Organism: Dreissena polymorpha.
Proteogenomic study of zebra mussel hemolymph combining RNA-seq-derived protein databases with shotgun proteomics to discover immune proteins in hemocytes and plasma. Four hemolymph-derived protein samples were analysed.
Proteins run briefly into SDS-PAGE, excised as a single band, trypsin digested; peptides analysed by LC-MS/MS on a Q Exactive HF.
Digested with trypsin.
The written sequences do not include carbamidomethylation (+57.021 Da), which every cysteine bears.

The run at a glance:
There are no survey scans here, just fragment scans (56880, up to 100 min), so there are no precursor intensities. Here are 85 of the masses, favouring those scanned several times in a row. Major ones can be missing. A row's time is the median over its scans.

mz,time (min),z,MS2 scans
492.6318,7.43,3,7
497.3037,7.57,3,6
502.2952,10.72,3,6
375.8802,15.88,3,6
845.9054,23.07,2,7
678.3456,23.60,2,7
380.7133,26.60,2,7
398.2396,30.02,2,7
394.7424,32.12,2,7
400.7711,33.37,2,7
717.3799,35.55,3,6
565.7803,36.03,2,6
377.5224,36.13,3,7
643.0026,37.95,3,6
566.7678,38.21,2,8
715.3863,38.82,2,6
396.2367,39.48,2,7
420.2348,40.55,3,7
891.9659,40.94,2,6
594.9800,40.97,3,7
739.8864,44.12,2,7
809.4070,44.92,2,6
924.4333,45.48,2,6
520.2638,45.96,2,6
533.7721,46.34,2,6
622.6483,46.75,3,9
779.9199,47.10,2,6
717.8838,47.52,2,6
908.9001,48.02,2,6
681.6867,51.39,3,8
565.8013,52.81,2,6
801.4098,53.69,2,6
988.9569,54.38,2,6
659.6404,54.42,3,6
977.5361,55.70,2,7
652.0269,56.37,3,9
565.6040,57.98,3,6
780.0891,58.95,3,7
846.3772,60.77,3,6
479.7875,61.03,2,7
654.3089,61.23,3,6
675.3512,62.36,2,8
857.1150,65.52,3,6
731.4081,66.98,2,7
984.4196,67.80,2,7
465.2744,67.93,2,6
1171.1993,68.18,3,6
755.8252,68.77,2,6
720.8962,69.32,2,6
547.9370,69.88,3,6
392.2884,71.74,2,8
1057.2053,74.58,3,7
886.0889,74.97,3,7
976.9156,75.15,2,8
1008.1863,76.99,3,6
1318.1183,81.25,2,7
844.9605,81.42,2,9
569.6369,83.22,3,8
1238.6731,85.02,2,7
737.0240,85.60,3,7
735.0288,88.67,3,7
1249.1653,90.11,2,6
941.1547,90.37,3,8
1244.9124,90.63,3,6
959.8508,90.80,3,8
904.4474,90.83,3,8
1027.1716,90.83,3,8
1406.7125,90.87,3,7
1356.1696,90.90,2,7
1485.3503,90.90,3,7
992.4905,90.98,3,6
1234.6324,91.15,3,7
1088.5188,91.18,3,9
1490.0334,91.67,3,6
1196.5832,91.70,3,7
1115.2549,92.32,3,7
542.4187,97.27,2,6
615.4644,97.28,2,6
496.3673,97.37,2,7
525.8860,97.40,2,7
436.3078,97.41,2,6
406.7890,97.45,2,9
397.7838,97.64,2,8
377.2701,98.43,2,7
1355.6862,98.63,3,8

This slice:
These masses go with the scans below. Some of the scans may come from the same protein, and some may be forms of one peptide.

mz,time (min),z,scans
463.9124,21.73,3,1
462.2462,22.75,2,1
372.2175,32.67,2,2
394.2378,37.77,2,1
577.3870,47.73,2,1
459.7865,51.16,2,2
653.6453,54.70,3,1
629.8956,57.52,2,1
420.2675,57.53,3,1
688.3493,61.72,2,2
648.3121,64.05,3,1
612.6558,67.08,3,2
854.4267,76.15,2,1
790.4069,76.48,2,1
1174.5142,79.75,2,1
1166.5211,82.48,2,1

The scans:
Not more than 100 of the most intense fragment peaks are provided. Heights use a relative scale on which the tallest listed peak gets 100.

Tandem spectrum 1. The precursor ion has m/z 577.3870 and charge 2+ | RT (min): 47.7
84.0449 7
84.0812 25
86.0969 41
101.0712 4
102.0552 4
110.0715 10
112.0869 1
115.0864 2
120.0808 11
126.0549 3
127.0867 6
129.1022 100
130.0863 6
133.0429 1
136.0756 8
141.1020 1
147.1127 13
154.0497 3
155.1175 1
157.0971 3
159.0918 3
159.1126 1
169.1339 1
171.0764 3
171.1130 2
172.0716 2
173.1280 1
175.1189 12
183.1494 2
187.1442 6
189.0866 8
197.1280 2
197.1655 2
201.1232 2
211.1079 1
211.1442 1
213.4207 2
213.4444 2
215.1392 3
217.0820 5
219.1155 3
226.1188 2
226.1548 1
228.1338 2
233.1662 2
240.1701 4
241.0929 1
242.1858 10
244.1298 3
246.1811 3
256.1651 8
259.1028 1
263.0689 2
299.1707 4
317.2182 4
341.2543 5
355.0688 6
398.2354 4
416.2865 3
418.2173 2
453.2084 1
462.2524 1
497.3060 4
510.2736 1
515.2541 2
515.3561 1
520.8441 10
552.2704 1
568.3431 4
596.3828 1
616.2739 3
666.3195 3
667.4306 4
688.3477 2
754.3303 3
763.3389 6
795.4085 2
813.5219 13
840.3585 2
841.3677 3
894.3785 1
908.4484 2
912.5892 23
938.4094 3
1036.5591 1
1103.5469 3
Fragment matches: y(1) at 147.11 | y(2) at 246.18 | y(3) at 317.22 | y(4) at 416.29 | y(5) at 515.36 | y(8) at 813.52 | y(9) at 912.59 | y(10)++ at 520.84 | b(2) at 242.19 | b(3) at 341.25 | y(1)-H2O at 129.10 | y(1)-NH3 at 130.09 | internal GLQ at 299.17 | Imm-Q-NH3 at 84.04 | Imm-K-NH3 at 84.08 | Imm-L/I at 86.10 | Imm-Q at 101.07
Candidate peptides:
1. IKVGLQVVAVK (99%)
Source protein: Heat shock protein 60 (DPMN_062056, A0A9D4HIY9)

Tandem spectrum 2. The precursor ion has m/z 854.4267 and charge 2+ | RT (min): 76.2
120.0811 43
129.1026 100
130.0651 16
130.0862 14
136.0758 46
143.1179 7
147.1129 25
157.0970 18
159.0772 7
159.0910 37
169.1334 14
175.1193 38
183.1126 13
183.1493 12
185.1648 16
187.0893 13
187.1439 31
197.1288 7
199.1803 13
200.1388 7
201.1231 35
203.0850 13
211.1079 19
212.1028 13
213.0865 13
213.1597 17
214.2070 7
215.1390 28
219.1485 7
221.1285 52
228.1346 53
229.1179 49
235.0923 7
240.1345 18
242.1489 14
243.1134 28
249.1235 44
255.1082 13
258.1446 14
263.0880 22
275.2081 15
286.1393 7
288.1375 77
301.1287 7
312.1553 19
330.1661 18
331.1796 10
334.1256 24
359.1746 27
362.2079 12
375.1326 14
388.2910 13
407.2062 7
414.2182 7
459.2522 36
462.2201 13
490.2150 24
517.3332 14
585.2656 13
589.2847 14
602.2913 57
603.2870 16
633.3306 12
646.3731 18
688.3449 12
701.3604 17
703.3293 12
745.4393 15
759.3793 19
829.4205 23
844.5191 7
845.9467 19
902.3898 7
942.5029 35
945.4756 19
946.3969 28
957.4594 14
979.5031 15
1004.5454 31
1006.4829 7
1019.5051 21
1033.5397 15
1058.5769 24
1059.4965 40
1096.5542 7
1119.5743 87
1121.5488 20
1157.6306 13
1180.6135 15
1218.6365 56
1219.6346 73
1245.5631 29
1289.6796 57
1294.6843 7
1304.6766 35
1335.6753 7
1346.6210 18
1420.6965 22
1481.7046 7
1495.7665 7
Fragment matches: y(1) at 147.11 | y(2) at 275.21 | y(3) at 388.29 | y(4) at 517.33 | y(5) at 646.37 | y(6) at 745.44 | y(7) at 844.52 | y(8) at 1004.55 | y(9) at 1119.57 | y(10) at 1218.64 | y(11) at 1289.68 | b(2) at 157.10 | b(3) at 288.14 | b(5) at 490.22 | b(6) at 589.28 | y(1)-NH3 at 130.09 | a(2) at 129.10 | a(5) at 462.22 | internal AVD at 286.14 | internal MMA at 334.13 | internal CVV at 359.17 | internal VDC at 375.13 | y(10) M+1 at 1219.63
Candidate peptides:
1. GVMMAVDCVVEELKK (99%)
Source protein: Heat shock protein 60 (DPMN_062056, A0A9D4HIY9)
Probably mixed in: VETLEWNPVAEHVISVACGPNIK, charge 3, m/z 854.77; its peaks: b(2) at 229.12 | b(3) at 330.17 | y(6) at 688.34 | y(7) at 759.38 | y(9) at 945.48 | y(11) at 1157.63 | y(12) at 1294.68

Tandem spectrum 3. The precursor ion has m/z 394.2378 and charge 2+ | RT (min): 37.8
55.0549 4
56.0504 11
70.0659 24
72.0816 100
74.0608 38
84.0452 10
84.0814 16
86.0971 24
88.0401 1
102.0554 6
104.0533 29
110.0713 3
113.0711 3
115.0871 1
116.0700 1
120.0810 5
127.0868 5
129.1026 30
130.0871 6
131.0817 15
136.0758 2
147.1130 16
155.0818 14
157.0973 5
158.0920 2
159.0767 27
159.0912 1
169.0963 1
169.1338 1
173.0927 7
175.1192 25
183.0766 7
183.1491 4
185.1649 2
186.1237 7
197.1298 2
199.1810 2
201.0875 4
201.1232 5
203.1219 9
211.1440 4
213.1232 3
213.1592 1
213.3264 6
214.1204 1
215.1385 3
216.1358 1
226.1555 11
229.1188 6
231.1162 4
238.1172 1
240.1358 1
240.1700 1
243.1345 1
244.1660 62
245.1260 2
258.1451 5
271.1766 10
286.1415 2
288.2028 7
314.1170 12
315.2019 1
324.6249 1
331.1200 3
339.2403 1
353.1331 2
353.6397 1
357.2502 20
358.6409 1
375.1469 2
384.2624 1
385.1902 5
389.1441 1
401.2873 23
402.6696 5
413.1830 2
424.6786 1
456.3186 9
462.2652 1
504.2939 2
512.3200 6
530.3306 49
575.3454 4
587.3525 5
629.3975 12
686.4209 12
Fragment matches: y(1) at 175.12 | y(2) at 288.20 | y(3) at 401.29 | y(4) at 530.33 | y(5) at 629.40 | y(5)++ at 315.20 | y(6) at 686.42 | b(2) at 159.08 | b(3) at 258.15 | y(1)-NH3 at 158.09 | y(2)-NH3 at 271.18 | y(3)-NH3 at 384.26 | y(4)-H2O at 512.32 | b(3)-H2O at 240.14 | a(1) at 74.06 | a(2) at 131.08 | internal GV-CO at 129.10 | internal GV at 157.10 | internal VE-CO at 201.12 | internal EI-CO at 215.14 | internal VE at 229.12 | internal EI at 243.13 | internal GVE at 286.14 | Imm-V at 72.08 | Imm-E-H2O at 84.05 | Imm-L/I at 86.10 | Imm-E at 102.06
Candidate peptides:
1. TGVEIIR (99%)
Source protein: Heat shock protein 60 (DPMN_062056, A0A9D4HIY9)

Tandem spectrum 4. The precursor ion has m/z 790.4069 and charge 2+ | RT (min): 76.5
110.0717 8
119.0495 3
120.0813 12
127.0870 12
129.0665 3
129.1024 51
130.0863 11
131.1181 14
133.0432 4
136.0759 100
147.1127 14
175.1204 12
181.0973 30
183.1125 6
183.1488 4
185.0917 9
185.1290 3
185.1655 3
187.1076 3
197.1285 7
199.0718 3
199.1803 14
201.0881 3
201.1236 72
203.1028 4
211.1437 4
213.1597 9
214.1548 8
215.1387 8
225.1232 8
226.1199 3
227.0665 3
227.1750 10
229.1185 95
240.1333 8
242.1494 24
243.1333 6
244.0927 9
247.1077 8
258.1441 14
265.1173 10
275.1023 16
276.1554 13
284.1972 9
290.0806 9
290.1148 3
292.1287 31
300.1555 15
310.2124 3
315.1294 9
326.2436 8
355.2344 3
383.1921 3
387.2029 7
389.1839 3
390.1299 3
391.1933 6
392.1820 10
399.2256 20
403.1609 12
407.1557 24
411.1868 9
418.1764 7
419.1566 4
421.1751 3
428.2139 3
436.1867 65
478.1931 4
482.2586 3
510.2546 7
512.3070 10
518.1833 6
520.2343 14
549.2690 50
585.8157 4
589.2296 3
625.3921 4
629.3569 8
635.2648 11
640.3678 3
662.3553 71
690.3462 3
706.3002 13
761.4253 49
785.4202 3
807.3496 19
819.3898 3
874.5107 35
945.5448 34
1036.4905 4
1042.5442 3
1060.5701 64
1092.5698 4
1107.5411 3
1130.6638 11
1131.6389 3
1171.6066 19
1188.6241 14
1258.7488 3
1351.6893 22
Fragment matches: y(1) at 147.11 | y(2) at 276.16 | y(3) at 436.19 | y(4) at 549.27 | y(5) at 662.36 | y(6) at 761.43 | y(7) at 874.51 | y(8) at 945.54 | y(9) at 1060.57 | y(10) at 1188.62 | y(11) at 1351.69 | b(2) at 229.12 | b(3) at 392.18 | b(4) at 520.23 | b(5) at 635.26 | b(6) at 706.30 | b(7) at 819.39 | y(1)-H2O at 129.10 | y(1)-NH3 at 130.09 | y(2)-H2O at 258.14 | y(3)-H2O at 418.18 | y(3)-NH3 at 419.16 | y(10)-NH3 at 1171.61 | y(10)-H2O++ at 585.82 | a(2) at 201.12 | internal AL at 185.13 | internal LV-CO at 185.17 | internal LL-CO at 199.18 | internal LV at 213.16 | internal LL at 227.18 | internal QD at 244.09 | internal ALV at 284.20 | internal CE at 290.08 | internal YQ at 292.13 | internal DAL at 300.16 | internal QDA at 315.13 | internal LVL at 326.24 | internal LLC at 387.20 | internal DALV at 399.23 | internal EYQ-H2O at 403.16 | internal YQD at 407.16 | internal EYQ at 421.18 | internal QDAL at 428.21 | internal YQDA at 478.19 | Imm-C(cam) at 133.04 | Imm-Y at 136.08
Candidate peptides:
1. VEYQDALVLLCEK (99%)
Source protein: Heat shock protein 60 (DPMN_062056, A0A9D4HIY9)

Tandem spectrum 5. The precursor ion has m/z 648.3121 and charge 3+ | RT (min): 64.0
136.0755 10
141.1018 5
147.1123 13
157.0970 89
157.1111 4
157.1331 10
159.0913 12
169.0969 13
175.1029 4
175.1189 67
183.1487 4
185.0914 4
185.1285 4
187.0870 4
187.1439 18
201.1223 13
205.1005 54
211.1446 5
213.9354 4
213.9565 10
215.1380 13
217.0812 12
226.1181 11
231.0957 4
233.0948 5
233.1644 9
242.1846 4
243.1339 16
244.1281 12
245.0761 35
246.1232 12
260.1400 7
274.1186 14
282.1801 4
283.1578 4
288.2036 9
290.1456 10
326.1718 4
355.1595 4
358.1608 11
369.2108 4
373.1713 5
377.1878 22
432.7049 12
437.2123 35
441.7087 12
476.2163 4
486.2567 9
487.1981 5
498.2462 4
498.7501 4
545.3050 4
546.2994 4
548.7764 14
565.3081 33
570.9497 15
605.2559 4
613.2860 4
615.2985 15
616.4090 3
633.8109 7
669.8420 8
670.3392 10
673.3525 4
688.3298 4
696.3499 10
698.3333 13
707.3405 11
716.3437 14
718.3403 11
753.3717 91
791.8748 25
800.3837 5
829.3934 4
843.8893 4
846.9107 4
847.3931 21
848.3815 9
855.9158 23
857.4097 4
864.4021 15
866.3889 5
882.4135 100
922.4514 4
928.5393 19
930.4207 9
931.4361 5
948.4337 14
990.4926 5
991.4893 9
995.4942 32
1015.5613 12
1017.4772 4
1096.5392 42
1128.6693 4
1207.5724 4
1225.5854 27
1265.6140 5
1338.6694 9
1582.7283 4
Fragment matches: y(1) at 175.12 | y(2) at 290.15 | y(3) at 437.21 | y(4) at 565.31 | y(4)++ at 283.16 | y(5) at 696.35 | y(6) at 753.37 | y(6)++ at 377.19 | y(7) at 882.41 | y(7)++ at 441.71 | y(8) at 995.49 | y(8)++ at 498.25 | y(9) at 1096.54 | y(9)++ at 548.78 | y(10) at 1225.59 | y(11) at 1338.67 | y(11)++ at 669.84 | y(13) at 1582.73 | y(13)++ at 791.87 | y(14)++ at 855.92 | y(14)+++ at 570.95 | b(2) at 233.09 | b(4) at 476.22 | b(5) at 605.26 | b(6) at 718.34 | b(7) at 847.39 | b(8) at 948.43 | y(7)-H2O at 864.40 | y(7)-H2O++ at 432.70 | y(10)-H2O at 1207.57 | y(14)-H2O++ at 846.91 | b(8)-H2O at 930.42 | a(2) at 205.10 | internal TI-CO at 187.14 | internal TI at 215.14 | internal DE-CO at 217.08 | internal ET at 231.10 | internal EL at 243.13 | internal KD at 244.13 | internal DE at 245.08 | internal MK at 260.14 | internal KDE-H2O at 355.16 | internal DEL at 358.16 | internal KDE at 373.17 | internal KDEL at 486.26 | y(8)++ M+1 at 498.75 | y(11)++ M+1 at 670.34
Candidate peptides:
1. TMKDELETIEGMKFDR (99%)
Source protein: Heat shock protein 60 (DPMN_062056, A0A9D4HIY9)

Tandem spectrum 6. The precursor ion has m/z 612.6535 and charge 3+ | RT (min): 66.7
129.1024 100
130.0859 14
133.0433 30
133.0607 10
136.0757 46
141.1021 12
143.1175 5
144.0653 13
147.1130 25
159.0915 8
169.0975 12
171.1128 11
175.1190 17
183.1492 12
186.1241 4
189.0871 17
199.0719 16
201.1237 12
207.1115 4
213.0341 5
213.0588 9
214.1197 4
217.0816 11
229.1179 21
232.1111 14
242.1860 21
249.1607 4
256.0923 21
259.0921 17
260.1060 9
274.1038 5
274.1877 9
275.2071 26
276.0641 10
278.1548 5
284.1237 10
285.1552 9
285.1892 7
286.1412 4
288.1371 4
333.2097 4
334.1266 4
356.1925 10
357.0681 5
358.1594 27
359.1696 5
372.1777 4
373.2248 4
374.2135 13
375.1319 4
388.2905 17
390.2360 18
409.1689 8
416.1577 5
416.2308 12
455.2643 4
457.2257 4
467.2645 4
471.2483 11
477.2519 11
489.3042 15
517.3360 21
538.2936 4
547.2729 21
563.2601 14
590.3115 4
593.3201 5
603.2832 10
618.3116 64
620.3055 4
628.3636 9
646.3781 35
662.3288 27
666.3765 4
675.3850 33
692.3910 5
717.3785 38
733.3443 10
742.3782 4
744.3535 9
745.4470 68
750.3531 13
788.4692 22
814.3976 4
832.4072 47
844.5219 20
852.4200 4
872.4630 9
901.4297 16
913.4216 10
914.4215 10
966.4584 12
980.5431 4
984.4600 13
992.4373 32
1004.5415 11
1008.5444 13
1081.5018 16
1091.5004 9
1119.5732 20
Relative to scan 2, the neutral mass is about 128.10 Da heavier. Shared peaks include scan 2's y(2), y(3), y(4), y(5), y(6), y(7), y(8) and y(9). Moved by the same mass: scan 2's b(2) to 285.19 (b(3) here), b(3) to 416.23 (b(4) here), b(5) to 618.31 (b(6) here), b(6) to 717.38 (b(7) here).
Fragment matches: y(1) at 147.11 | y(2) at 275.21 | y(3) at 388.29 | y(4) at 517.34 | y(5) at 646.38 | y(6) at 745.45 | y(6)++ at 373.22 | y(7) at 844.52 | y(8) at 1004.54 | y(9) at 1119.57 | b(2) at 186.12 | b(3) at 285.19 | b(4) at 416.23 | b(5) at 547.27 | b(6) at 618.31 | b(7) at 717.38 | b(8) at 832.41 | b(9) at 992.44 | b(10) at 1091.50 | y(1)-H2O at 129.10 | y(1)-NH3 at 130.09 | y(5)-H2O at 628.36 | b(2)-NH3 at 169.10 | b(8)-H2O at 814.40 | a(6) at 590.31 | internal AVD at 286.14 | internal GVM at 288.14 | internal MMA at 334.13 | internal VEE at 358.16 | internal EEL at 372.18 | internal VDC at 375.13 | internal VEEL at 471.25 | Imm-C(cam) at 133.04
Candidate peptides:
1. KGVMMAVDCVVEELKK (99%)
Source protein: Heat shock protein 60 (DPMN_062056, A0A9D4HIY9)

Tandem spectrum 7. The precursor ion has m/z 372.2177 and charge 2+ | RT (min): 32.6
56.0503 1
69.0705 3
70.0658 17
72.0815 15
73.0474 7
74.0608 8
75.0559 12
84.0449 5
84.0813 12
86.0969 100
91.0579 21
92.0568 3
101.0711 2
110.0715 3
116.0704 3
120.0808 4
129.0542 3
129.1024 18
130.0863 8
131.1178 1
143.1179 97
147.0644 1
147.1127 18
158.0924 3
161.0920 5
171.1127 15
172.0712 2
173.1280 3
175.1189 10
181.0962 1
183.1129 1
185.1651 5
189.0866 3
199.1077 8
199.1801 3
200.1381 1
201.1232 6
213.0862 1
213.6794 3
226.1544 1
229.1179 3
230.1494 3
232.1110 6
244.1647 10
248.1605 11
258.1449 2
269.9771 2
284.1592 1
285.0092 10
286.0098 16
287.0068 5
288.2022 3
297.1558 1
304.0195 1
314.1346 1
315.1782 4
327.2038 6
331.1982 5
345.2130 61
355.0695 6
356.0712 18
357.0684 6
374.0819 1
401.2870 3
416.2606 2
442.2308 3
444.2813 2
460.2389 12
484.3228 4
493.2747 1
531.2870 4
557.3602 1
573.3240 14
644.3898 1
Fragment matches: y(1) at 147.11 | y(2) at 248.16 | y(3) at 345.21 | y(4) at 460.24 | y(5) at 573.32 | b(2) at 171.11 | y(1)-H2O at 129.10 | y(1)-NH3 at 130.09 | y(2)-H2O at 230.15 | y(3)-H2O at 327.20 | y(4)-H2O at 442.23 | a(2) at 143.12 | internal PT-H2O at 181.10 | internal PT at 199.11 | internal ID-CO at 201.12 | internal DP at 213.09 | internal ID at 229.12 | internal DPT at 314.13 | Imm-P at 70.07 | Imm-T at 74.06 | Imm-K-NH3 at 84.08 | Imm-L/I at 86.10
Candidate peptides:
1. GIIDPTK (90%)
Source protein: Heat shock protein 60 (DPMN_062056, A0A9D4HIY9)

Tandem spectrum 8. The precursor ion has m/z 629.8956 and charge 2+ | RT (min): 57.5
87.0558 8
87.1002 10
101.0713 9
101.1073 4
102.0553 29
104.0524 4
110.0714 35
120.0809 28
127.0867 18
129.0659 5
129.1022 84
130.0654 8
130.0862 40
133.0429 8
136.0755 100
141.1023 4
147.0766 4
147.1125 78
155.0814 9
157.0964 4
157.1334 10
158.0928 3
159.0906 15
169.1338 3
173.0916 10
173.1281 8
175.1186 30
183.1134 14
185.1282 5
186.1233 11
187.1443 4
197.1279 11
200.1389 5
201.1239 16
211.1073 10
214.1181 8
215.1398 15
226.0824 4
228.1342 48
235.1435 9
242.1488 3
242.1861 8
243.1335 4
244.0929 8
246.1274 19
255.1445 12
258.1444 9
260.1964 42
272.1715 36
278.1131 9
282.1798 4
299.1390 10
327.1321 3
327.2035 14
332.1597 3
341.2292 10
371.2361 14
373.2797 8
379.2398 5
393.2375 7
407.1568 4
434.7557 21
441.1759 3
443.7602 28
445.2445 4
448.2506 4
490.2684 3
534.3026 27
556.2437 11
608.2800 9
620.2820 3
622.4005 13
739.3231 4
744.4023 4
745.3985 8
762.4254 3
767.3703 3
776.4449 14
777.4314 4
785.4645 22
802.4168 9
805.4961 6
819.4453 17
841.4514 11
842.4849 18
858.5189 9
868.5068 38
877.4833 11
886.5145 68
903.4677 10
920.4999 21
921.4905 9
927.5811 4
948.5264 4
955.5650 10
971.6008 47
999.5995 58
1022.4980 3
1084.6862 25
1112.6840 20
Fragment matches: y(1) at 147.11 | y(2) at 260.20 | y(3) at 373.28 | b(2) at 185.13 | b(3) at 341.23 | b(6) at 622.40 | b(7) at 785.46 | b(7)++ at 393.24 | b(8) at 886.51 | b(8)++ at 443.76 | b(9) at 999.60 | b(10) at 1112.68 | y(1)-H2O at 129.10 | y(1)-NH3 at 130.09 | y(2)-H2O at 242.19 | b(8)-H2O at 868.51 | b(8)-H2O++ at 434.76 | a(2) at 157.13 | a(8) at 858.52 | a(9) at 971.60 | a(10) at 1084.69 | internal IPA at 282.18 | internal PAY at 332.16 | internal IPAY at 445.24 | Imm-K at 101.11 | Imm-Y at 136.08
Candidate peptides:
1. ALRIPAYTIIK (99%)
Source protein: Heat shock protein 60 (DPMN_062056, A0A9D4HIY9)

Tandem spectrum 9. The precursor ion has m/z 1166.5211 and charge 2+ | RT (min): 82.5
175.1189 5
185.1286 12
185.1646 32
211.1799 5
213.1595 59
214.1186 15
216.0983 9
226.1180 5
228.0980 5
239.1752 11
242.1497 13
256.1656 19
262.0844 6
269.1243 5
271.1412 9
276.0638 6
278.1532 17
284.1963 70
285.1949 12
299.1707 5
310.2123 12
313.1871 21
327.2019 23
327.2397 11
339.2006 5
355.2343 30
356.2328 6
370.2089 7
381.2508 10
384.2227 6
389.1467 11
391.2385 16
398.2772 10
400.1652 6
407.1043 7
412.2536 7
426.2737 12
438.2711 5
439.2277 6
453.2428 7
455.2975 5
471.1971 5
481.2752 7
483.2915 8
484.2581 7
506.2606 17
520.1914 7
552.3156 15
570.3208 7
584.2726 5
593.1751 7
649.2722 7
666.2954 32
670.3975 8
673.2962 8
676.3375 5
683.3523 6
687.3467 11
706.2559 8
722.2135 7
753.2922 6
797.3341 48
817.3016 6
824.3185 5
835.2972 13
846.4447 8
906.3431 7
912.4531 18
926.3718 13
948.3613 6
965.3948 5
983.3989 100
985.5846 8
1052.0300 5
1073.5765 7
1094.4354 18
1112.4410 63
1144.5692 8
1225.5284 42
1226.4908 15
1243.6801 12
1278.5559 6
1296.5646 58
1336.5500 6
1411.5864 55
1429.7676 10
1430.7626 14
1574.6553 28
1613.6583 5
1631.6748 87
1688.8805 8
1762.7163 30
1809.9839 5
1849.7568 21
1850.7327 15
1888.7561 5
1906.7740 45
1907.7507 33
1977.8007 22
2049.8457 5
Fragment matches: y(2) at 278.15 | y(3) at 391.24 | y(4) at 506.26 | y(5) at 666.30 | y(6) at 797.33 | y(7) at 926.37 | y(8) at 983.40 | y(9) at 1112.44 | y(10) at 1225.53 | y(11) at 1296.56 | y(12) at 1411.59 | y(13) at 1574.66 | y(14) at 1631.67 | y(15) at 1762.72 | y(16) at 1849.76 | y(17) at 1906.77 | y(18) at 1977.80 | b(2) at 213.16 | b(3) at 284.20 | b(4) at 355.23 | b(5) at 426.27 | b(6) at 483.29 | b(7) at 570.32 | y(5)-NH3 at 649.27 | y(8)-H2O at 965.39 | y(9)-H2O at 1094.44 | y(11)-H2O at 1278.56 | y(14)-H2O at 1613.66 | y(17)-H2O at 1888.76 | b(7)-H2O at 552.32 | b(8)-H2O at 683.35 | a(2) at 185.16 | a(4) at 327.24 | a(5) at 398.28 | a(6) at 455.30 | internal LA at 185.13 | internal AAA at 214.12 | internal AGS at 216.10 | internal LAA at 256.17 | internal AAAG at 271.14 | internal CD at 276.06 | internal LAAA at 327.20 | internal CDL at 389.15 | internal MCD at 407.10 | internal MCDL at 520.19
Candidate peptides:
1. VLAAAGSMGYDALEGEMCDLMK (99%)
Source protein: Heat shock protein 60 (DPMN_062056, A0A9D4HIY9)

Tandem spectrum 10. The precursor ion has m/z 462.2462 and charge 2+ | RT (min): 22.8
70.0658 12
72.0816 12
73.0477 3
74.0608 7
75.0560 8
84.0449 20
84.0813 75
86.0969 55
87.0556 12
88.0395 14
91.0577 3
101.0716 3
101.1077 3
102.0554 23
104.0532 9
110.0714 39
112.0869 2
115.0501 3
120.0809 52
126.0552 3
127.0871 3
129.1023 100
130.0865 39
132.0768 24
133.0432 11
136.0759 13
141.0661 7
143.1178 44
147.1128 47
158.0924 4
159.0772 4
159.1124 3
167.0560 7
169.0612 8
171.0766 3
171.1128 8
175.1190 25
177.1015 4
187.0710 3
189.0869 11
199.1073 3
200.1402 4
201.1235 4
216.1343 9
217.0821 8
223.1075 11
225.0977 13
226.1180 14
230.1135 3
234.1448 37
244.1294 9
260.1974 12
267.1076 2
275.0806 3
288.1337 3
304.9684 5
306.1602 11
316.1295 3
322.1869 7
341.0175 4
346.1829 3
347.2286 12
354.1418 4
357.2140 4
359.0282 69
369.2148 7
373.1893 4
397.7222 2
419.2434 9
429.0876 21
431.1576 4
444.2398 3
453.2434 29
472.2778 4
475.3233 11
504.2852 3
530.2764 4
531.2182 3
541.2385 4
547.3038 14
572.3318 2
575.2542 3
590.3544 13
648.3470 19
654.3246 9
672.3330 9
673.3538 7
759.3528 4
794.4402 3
Fragment matches: y(1) at 147.11 | y(2) at 234.14 | y(3) at 347.23 | y(4) at 475.32 | y(5) at 590.35 | y(6)++ at 369.21 | y(7) at 794.44 | y(7)++ at 397.72 | b(2) at 187.07 | y(1)-H2O at 129.10 | y(1)-NH3 at 130.09 | y(2)-H2O at 216.13 | b(2)-H2O at 169.06 | b(3)-H2O at 316.13 | b(4)-H2O at 431.16 | b(6)-H2O at 672.33 | a(1) at 102.06 | a(2) at 159.08 | p-H2O++ at 453.24 | internal DKI at 357.21 | internal FDKI at 504.29 | Imm-E-H2O at 84.04 | Imm-K-NH3 at 84.08 | Imm-L/I at 86.10 | Imm-D at 88.04 | Imm-K at 101.11 | Imm-F at 120.08
Candidate peptides:
1. EGFDKISK (99%)
Source protein: Heat shock protein 60 (DPMN_062056, A0A9D4HIY9)

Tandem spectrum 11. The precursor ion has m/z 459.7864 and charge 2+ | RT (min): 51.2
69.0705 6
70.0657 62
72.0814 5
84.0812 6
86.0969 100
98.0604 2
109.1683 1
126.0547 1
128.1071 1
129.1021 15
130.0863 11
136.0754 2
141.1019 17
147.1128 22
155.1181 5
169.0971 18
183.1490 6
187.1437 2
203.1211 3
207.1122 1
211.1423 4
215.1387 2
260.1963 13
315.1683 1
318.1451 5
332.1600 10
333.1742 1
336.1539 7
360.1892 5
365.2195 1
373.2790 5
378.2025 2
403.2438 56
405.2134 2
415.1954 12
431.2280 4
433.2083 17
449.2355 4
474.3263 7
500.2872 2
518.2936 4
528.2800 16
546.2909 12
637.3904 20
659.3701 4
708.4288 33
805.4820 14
Relative to scan 8, this peptide measures about 340.22 Da lighter. The peaks in common include scan 8's y(1), y(2) and y(3). Moved by the same mass: scan 8's b(8) to 546.29 (b(5) here), b(9) to 659.37 (b(6) here).
Fragment matches: y(1) at 147.11 | y(2) at 260.20 | y(3) at 373.28 | y(4) at 474.33 | y(5) at 637.39 | y(6) at 708.43 | y(7) at 805.48 | y(7)++ at 403.24 | b(2) at 211.14 | b(5) at 546.29 | b(6) at 659.37 | y(1)-H2O at 129.10 | y(1)-NH3 at 130.09 | b(5)-H2O at 528.28 | a(2) at 183.15 | a(5) at 518.29 | internal PA-CO at 141.10 | internal PA at 169.10 | internal TI-CO at 187.14 | internal TI at 215.14 | internal AYT-H2O at 318.15 | internal PAY at 332.16 | internal AYT at 336.15 | internal YTI-H2O at 360.19 | internal YTI at 378.20 | internal PAYT at 433.21 | internal AYTI at 449.24 | Imm-P at 70.07 | Imm-K-NH3 at 84.08 | Imm-L/I at 86.10 | Imm-Y at 136.08
Candidate peptides:
1. IPAYTIIK (99%)
Source protein: Heat shock protein 60 (DPMN_062056, A0A9D4HIY9)

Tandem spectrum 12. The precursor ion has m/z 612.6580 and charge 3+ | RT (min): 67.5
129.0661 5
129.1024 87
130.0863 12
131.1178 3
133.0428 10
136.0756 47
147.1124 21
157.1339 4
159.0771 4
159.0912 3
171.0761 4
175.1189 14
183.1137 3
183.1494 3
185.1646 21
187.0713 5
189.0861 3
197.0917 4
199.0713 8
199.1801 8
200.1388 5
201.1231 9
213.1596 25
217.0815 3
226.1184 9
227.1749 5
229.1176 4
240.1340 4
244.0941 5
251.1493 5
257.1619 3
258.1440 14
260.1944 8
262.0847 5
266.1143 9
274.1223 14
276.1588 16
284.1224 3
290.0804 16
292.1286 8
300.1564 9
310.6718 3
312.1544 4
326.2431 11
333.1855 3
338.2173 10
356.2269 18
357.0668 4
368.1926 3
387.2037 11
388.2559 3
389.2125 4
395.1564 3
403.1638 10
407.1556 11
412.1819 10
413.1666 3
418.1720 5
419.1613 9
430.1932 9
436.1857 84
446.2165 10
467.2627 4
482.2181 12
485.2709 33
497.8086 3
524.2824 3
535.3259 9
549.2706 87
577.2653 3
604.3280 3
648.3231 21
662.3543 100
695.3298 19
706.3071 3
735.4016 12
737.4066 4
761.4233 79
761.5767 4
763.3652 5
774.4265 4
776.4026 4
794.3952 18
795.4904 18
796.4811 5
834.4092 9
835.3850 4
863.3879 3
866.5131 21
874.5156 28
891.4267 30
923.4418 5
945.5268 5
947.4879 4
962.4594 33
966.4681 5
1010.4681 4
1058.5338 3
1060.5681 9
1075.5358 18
Compared with scan 4, this peptide measures about 256.15 Da heavier. Shared peaks include that scan's y(2), y(3), y(4), y(5), y(6), y(7), y(8) and y(9). Moved by the same mass: that scan's b(2) to 485.27 (b(5) here), b(3) to 648.32 (b(6) here), b(4) to 776.40 (b(7) here), b(5) to 891.43 (b(8) here), b(6) to 962.46 (b(9) here).
Fragment matches: y(1) at 147.11 | y(2) at 276.16 | y(3) at 436.19 | y(4) at 549.27 | y(5) at 662.35 | y(6) at 761.42 | y(7) at 874.52 | y(8) at 945.53 | y(9) at 1060.57 | b(2) at 129.07 | b(3) at 257.16 | b(4) at 356.23 | b(5) at 485.27 | b(6) at 648.32 | b(7) at 776.40 | b(8) at 891.43 | b(8)++ at 446.22 | b(9) at 962.46 | b(10) at 1075.54 | y(1)-H2O at 129.10 | y(1)-NH3 at 130.09 | y(2)-H2O at 258.14 | y(3)-H2O at 418.17 | y(3)-NH3 at 419.16 | b(3)-NH3 at 240.13 | b(4)-H2O at 338.22 | b(5)-H2O at 467.26 | b(10)-NH3 at 1058.53 | internal DA-CO at 159.08 | internal LV-CO at 185.16 | internal DA at 187.07 | internal LL-CO at 199.18 | internal AK at 200.14 | internal VE-CO at 201.12 | internal LV at 213.16 | internal LL at 227.17 | internal VE at 229.12 | internal QD at 244.09 | internal CE-CO at 262.08 | internal LC at 274.12 | internal CE at 290.08 | internal YQ at 292.13 | internal DAL at 300.16 | internal LVL at 326.24 | internal LLC at 387.20 | internal LCE at 403.16 | internal YQD at 407.16 | Imm-C(cam) at 133.04 | Imm-Y at 136.08
Candidate peptides:
1. GAKVEYQDALVLLCEK (99%)
Source protein: Heat shock protein 60 (DPMN_062056, A0A9D4HIY9)

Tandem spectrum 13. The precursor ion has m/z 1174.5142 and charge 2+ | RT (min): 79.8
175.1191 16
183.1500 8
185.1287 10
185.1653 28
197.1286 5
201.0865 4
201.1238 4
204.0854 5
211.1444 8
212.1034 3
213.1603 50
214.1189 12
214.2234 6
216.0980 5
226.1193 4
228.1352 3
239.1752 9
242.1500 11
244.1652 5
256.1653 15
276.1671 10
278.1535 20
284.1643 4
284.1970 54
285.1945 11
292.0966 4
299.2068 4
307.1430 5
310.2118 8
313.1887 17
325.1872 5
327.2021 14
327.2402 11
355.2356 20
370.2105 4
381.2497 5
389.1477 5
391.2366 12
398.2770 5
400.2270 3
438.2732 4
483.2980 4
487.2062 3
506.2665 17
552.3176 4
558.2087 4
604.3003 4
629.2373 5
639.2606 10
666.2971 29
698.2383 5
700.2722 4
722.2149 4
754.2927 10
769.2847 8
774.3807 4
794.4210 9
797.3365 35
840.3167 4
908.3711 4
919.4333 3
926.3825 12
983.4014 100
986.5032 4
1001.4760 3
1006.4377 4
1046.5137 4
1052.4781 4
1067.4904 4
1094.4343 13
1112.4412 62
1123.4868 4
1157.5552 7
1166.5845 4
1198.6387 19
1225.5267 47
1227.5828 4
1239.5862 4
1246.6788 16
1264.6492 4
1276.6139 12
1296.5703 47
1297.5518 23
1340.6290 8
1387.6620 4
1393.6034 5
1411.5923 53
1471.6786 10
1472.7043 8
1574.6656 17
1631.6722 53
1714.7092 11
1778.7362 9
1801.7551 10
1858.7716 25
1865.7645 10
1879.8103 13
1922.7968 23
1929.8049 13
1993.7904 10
Relative to scan 9, this peptide measures about 15.99 Da heavier. Recurring here: scan 9's y(7), y(8), y(9), y(10), y(11), y(12), y(13) and y(14). Shifted by that mass: scan 9's y(15) to 1778.74, y(16) to 1865.76, y(17) to 1922.80, y(18) to 1993.79.
Fragment matches: y(2) at 278.15 | y(3) at 391.24 | y(4) at 506.27 | y(5) at 666.30 | y(6) at 797.34 | y(7) at 926.38 | y(8) at 983.40 | y(9) at 1112.44 | y(10) at 1225.53 | y(11) at 1296.57 | y(12) at 1411.59 | y(13) at 1574.67 | y(14) at 1631.67 | y(15) at 1778.74 | y(16) at 1865.76 | y(17) at 1922.80 | y(18) at 1993.79 | b(2) at 213.16 | b(3) at 284.20 | b(4) at 355.24 | b(6) at 483.30 | b(9) at 774.38 | b(11) at 1052.48 | y(7)-H2O at 908.37 | y(9)-H2O at 1094.43 | y(12)-H2O at 1393.60 | y(15)-CH4SO at 1714.71 | y(16)-CH4SO at 1801.76 | y(17)-CH4SO at 1858.77 | y(18)-CH4SO at 1929.80 | b(7)-H2O at 552.32 | b(10)-H2O at 919.43 | a(2) at 185.17 | a(4) at 327.24 | internal LA at 185.13 | internal AAA at 214.12 | internal AGS at 216.10 | internal LAA at 256.17 | internal GSM(+15.99) at 292.10 | internal LAAA at 327.20 | internal CDL at 389.15
Candidate peptides:
1. VLAAAGSM(+15.99)GYDALEGEMCDLMK (99%)
Source protein: Heat shock protein 60 (DPMN_062056, A0A9D4HIY9)

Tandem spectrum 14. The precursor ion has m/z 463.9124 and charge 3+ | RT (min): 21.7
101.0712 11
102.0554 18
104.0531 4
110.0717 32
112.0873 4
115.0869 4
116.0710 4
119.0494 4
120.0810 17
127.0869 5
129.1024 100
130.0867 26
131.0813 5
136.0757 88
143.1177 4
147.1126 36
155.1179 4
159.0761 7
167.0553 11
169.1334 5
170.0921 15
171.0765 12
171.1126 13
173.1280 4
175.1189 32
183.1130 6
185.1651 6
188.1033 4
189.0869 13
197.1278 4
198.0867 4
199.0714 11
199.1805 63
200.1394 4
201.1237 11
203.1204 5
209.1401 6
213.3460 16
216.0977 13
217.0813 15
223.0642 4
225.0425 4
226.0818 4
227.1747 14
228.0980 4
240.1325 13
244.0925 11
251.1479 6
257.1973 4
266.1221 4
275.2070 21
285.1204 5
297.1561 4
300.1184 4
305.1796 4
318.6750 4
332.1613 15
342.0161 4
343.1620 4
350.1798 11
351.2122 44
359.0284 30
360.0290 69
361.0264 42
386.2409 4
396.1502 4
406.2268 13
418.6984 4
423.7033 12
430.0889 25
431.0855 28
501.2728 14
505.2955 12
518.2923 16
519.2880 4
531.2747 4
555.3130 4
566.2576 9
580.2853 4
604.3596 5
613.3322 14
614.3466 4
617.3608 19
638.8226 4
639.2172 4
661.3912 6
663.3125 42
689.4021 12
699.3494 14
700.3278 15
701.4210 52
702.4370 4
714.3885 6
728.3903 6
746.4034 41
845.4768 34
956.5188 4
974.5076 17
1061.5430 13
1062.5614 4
Fragment matches: y(1) at 147.11 | y(2) at 275.21 | y(4) at 518.29 | y(5) at 617.36 | y(6) at 746.40 | y(7) at 845.48 | y(8) at 974.51 | y(9) at 1061.54 | y(9)++ at 531.27 | y(12)++ at 638.82 | b(2) at 171.11 | y(1)-H2O at 129.10 | y(1)-NH3 at 130.09 | y(2)-H2O at 257.20 | y(3)-H2O at 386.24 | y(6)-H2O at 728.39 | a(2) at 143.12 | a(3) at 200.14 | Imm-E at 102.06
Candidate peptides:
1. IGGTSEVEVNEKK (99%)
Source protein: Heat shock protein 60 (DPMN_062056, A0A9D4HIY9)

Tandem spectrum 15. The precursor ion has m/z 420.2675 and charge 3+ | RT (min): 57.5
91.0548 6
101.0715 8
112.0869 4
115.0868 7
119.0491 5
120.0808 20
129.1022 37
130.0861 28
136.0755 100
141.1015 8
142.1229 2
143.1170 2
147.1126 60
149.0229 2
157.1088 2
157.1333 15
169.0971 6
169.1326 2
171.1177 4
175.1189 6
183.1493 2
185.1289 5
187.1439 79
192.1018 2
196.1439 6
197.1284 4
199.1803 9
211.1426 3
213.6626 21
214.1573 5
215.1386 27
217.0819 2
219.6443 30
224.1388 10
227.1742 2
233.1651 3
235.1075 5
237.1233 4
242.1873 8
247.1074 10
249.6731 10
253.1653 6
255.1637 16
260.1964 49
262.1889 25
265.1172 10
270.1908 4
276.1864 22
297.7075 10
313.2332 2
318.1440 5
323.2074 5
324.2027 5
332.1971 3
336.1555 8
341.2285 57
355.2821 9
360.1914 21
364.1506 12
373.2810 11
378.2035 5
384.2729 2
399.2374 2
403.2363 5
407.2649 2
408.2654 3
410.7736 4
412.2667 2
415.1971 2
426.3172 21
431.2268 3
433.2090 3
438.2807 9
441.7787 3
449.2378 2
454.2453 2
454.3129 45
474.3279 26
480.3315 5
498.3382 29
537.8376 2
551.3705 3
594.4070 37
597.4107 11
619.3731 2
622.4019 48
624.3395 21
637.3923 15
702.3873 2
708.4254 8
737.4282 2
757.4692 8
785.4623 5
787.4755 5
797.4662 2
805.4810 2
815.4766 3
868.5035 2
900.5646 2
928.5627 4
The same neutral mass as scan 8, at another charge and at about the same time. Shared peaks include that scan's b(2), b(3), b(6), b(7), y(1), y(2) and y(3).
Fragment matches: y(1) at 147.11 | y(2) at 260.20 | y(3) at 373.28 | y(3)++ at 187.14 | y(4) at 474.33 | y(5) at 637.39 | y(6) at 708.43 | y(7) at 805.48 | y(9)++ at 537.84 | b(2) at 185.13 | b(3) at 341.23 | b(3)++ at 171.12 | b(4) at 454.31 | b(5) at 551.37 | b(5)++ at 276.19 | b(6) at 622.40 | b(7) at 785.46 | y(1)-H2O at 129.10 | y(1)-NH3 at 130.09 | y(2)-H2O at 242.19 | y(7)-H2O at 787.48 | b(3)-NH3 at 324.20 | b(8)-H2O at 868.50 | a(2) at 157.13 | a(3) at 313.23 | a(4) at 426.32 | a(6) at 594.41 | a(7) at 757.47 | internal PA-CO at 141.10 | internal PA at 169.10 | internal IP-CO at 183.15 | internal TI-H2O at 197.13 | internal II-CO at 199.18 | internal IP at 211.14 | internal TI at 215.14 | internal II at 227.17 | internal AY at 235.11 | internal YT-CO at 237.12 | internal YT-H2O at 247.11 | internal YT at 265.12 | internal LR at 270.19 | internal AYT-H2O at 318.14 | internal AYT at 336.16 | internal YTI-H2O at 360.19 | internal YTI at 378.20 | internal PAYT at 433.21 | internal RIPA at 438.28 | internal AYTI at 449.24 | internal LRIP at 480.33 | Imm-R-NH3 at 112.09 | Imm-Y at 136.08
Candidate peptides:
1. ALRIPAYTIIK (99%)
Source protein: Heat shock protein 60 (DPMN_062056, A0A9D4HIY9)

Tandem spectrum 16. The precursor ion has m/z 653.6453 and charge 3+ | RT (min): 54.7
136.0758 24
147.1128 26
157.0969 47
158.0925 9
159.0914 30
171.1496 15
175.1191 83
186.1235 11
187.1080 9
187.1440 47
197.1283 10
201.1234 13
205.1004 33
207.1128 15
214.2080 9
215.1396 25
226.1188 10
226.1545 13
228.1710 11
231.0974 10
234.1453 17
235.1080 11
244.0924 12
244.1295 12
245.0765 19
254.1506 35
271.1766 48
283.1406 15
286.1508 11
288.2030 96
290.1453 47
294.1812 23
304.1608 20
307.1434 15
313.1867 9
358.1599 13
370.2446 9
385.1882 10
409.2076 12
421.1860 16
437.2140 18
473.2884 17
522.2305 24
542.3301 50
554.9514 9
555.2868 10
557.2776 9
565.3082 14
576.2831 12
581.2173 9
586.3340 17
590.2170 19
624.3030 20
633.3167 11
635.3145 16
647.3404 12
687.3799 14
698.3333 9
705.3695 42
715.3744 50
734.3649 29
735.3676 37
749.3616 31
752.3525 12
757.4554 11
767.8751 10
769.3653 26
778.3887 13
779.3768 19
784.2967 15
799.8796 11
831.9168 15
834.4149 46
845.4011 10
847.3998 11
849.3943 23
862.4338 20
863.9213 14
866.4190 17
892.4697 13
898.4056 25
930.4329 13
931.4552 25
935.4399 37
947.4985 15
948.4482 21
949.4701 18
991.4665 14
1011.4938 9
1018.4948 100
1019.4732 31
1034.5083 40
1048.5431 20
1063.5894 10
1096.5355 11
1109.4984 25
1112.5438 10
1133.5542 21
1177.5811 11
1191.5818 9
Against scan 5, the neutral mass is about 16.00 Da heavier. Shared peaks include scan 5's b(7), b(8), y(1), y(2), y(3) and y(4). Moved by the same mass, divided by the ion's charge: scan 5's y(6) to 769.37, y(6)++ to 385.19, y(7) to 898.41, y(8) to 1011.49, y(9) to 1112.54.
Fragment matches: y(1) at 175.12 | y(2) at 290.15 | y(3) at 437.21 | y(4) at 565.31 | y(6) at 769.37 | y(6)++ at 385.19 | y(7) at 898.41 | y(8) at 1011.49 | y(9) at 1112.54 | y(13)++ at 799.88 | y(14)++ at 863.92 | y(14)+++ at 576.28 | b(7) at 847.40 | b(8) at 948.45 | b(11)++ at 624.30 | y(1)-NH3 at 158.09 | y(6)-CH4SO at 705.37 | y(6)-NH3 at 752.35 | y(7)-CH4SO at 834.41 | y(8)-CH4SO at 947.50 | y(9)-CH4SO at 1048.54 | y(10)-CH4SO at 1177.58 | y(13)-CH4SO++ at 767.88 | y(14)-CH4SO++ at 831.92 | b(8)-H2O at 930.43 | a(2) at 205.10
Candidate peptides:
1. TMKDELETIEGM(+15.99)KFDR (99%)
Source protein: Heat shock protein 60 (DPMN_062056, A0A9D4HIY9)
Probably mixed in: RTGSLAEFSFQSGENISK, charge 3, m/z 653.33; its peaks: y(1) at 147.11 | y(2) at 234.15 | b(6) at 586.33 | y(6) at 647.34 | b(7) at 715.37 | y(7) at 734.36 | y(8) at 862.43 | b(9) at 949.47 | y(10) at 1096.54

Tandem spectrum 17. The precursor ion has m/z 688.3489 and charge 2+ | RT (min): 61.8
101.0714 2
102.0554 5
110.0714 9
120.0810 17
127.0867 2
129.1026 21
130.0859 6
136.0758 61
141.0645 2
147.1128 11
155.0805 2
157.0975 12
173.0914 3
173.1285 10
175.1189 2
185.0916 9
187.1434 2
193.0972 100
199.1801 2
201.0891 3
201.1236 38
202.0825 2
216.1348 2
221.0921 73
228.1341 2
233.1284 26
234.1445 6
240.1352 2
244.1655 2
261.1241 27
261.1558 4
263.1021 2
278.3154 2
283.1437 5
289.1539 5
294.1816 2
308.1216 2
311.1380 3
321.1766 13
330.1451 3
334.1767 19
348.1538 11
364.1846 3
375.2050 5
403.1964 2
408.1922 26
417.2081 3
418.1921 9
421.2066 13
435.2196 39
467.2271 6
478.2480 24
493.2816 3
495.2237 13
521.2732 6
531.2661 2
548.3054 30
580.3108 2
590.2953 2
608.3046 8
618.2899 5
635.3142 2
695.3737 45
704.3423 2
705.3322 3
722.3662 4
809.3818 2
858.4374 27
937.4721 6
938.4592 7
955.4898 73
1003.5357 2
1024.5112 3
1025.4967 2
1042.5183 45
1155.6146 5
Fragment matches: y(1) at 147.11 | y(2) at 234.14 | y(3) at 321.18 | y(4) at 435.22 | y(5) at 548.31 | y(6) at 695.37 | y(7) at 858.44 | y(8) at 955.49 | y(8)++ at 478.25 | y(9) at 1042.52 | y(10) at 1155.61 | b(2) at 221.09 | b(3) at 334.18 | b(4) at 421.21 | y(1)-H2O at 129.10 | y(1)-NH3 at 130.09 | y(2)-H2O at 216.13 | y(4)-H2O at 417.21 | y(4)-NH3 at 418.19 | y(8)-H2O at 937.47 | y(8)-NH3 at 938.46 | y(9)-H2O at 1024.51 | y(9)-NH3 at 1025.50 | b(4)-H2O at 403.20 | a(2) at 193.10 | internal SP-CO at 157.10 | internal IS-CO at 173.13 | internal SP at 185.09 | internal IS at 201.12 | internal NS at 202.08 | internal IN at 228.13 | internal PY-CO at 233.13 | internal PY at 261.12 | internal YF-CO at 283.14 | internal YF at 311.14 | internal SPY-H2O at 330.15 | internal SPY at 348.15 | internal YIS at 364.18 | internal FIN at 375.21 | internal PYF at 408.19 | internal SPYF at 495.22 | internal PYFI at 521.27 | internal PYFIN at 635.31 | Imm-F at 120.08 | Imm-Y at 136.08
Candidate peptides:
1. GYISPYFINSSK (99%)
Source protein: Heat shock protein 60 (DPMN_062056, A0A9D4HIY9)

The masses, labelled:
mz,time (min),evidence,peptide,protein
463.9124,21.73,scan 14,IGGTSEVEVNEKK,Heat shock protein 60 (A0A9D4HIY9)
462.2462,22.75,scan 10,EGFDKISK,Heat shock protein 60 (A0A9D4HIY9)
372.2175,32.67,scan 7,GIIDPTK,Heat shock protein 60 (A0A9D4HIY9)
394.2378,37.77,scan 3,TGVEIIR,Heat shock protein 60 (A0A9D4HIY9)
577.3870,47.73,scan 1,IKVGLQVVAVK,Heat shock protein 60 (A0A9D4HIY9)
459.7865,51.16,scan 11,IPAYTIIK,Heat shock protein 60 (A0A9D4HIY9)
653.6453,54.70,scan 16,TMKDELETIEGM(+15.99)KFDR,Heat shock protein 60 (A0A9D4HIY9)
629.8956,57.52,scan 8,ALRIPAYTIIK,Heat shock protein 60 (A0A9D4HIY9)
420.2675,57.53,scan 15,ALRIPAYTIIK,Heat shock protein 60 (A0A9D4HIY9)
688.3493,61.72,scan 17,GYISPYFINSSK,Heat shock protein 60 (A0A9D4HIY9)
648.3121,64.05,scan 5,TMKDELETIEGMKFDR,Heat shock protein 60 (A0A9D4HIY9)
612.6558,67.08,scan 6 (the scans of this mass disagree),KGVMMAVDCVVEELKK,Heat shock protein 60 (A0A9D4HIY9)
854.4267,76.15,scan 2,GVMMAVDCVVEELKK,Heat shock protein 60 (A0A9D4HIY9)
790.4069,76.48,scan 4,VEYQDALVLLCEK,Heat shock protein 60 (A0A9D4HIY9)
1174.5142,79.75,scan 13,VLAAAGSM(+15.99)GYDALEGEMCDLMK,Heat shock protein 60 (A0A9D4HIY9)
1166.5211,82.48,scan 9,VLAAAGSMGYDALEGEMCDLMK,Heat shock protein 60 (A0A9D4HIY9)

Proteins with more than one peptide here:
- Scans 1, 2, 3, 4, 5, 6, 7, 8, 9, 10, 11, 12, 13, 14, 15, 16 and 17: 14 peptides of Heat shock protein 60 (DPMN_062056, A0A9D4HIY9). These scans cover residues 131-138, 147-162, 211-254, 296-306, 411-423, 468-474, 476-486, 499-520 and 522-528 of its 580 residues.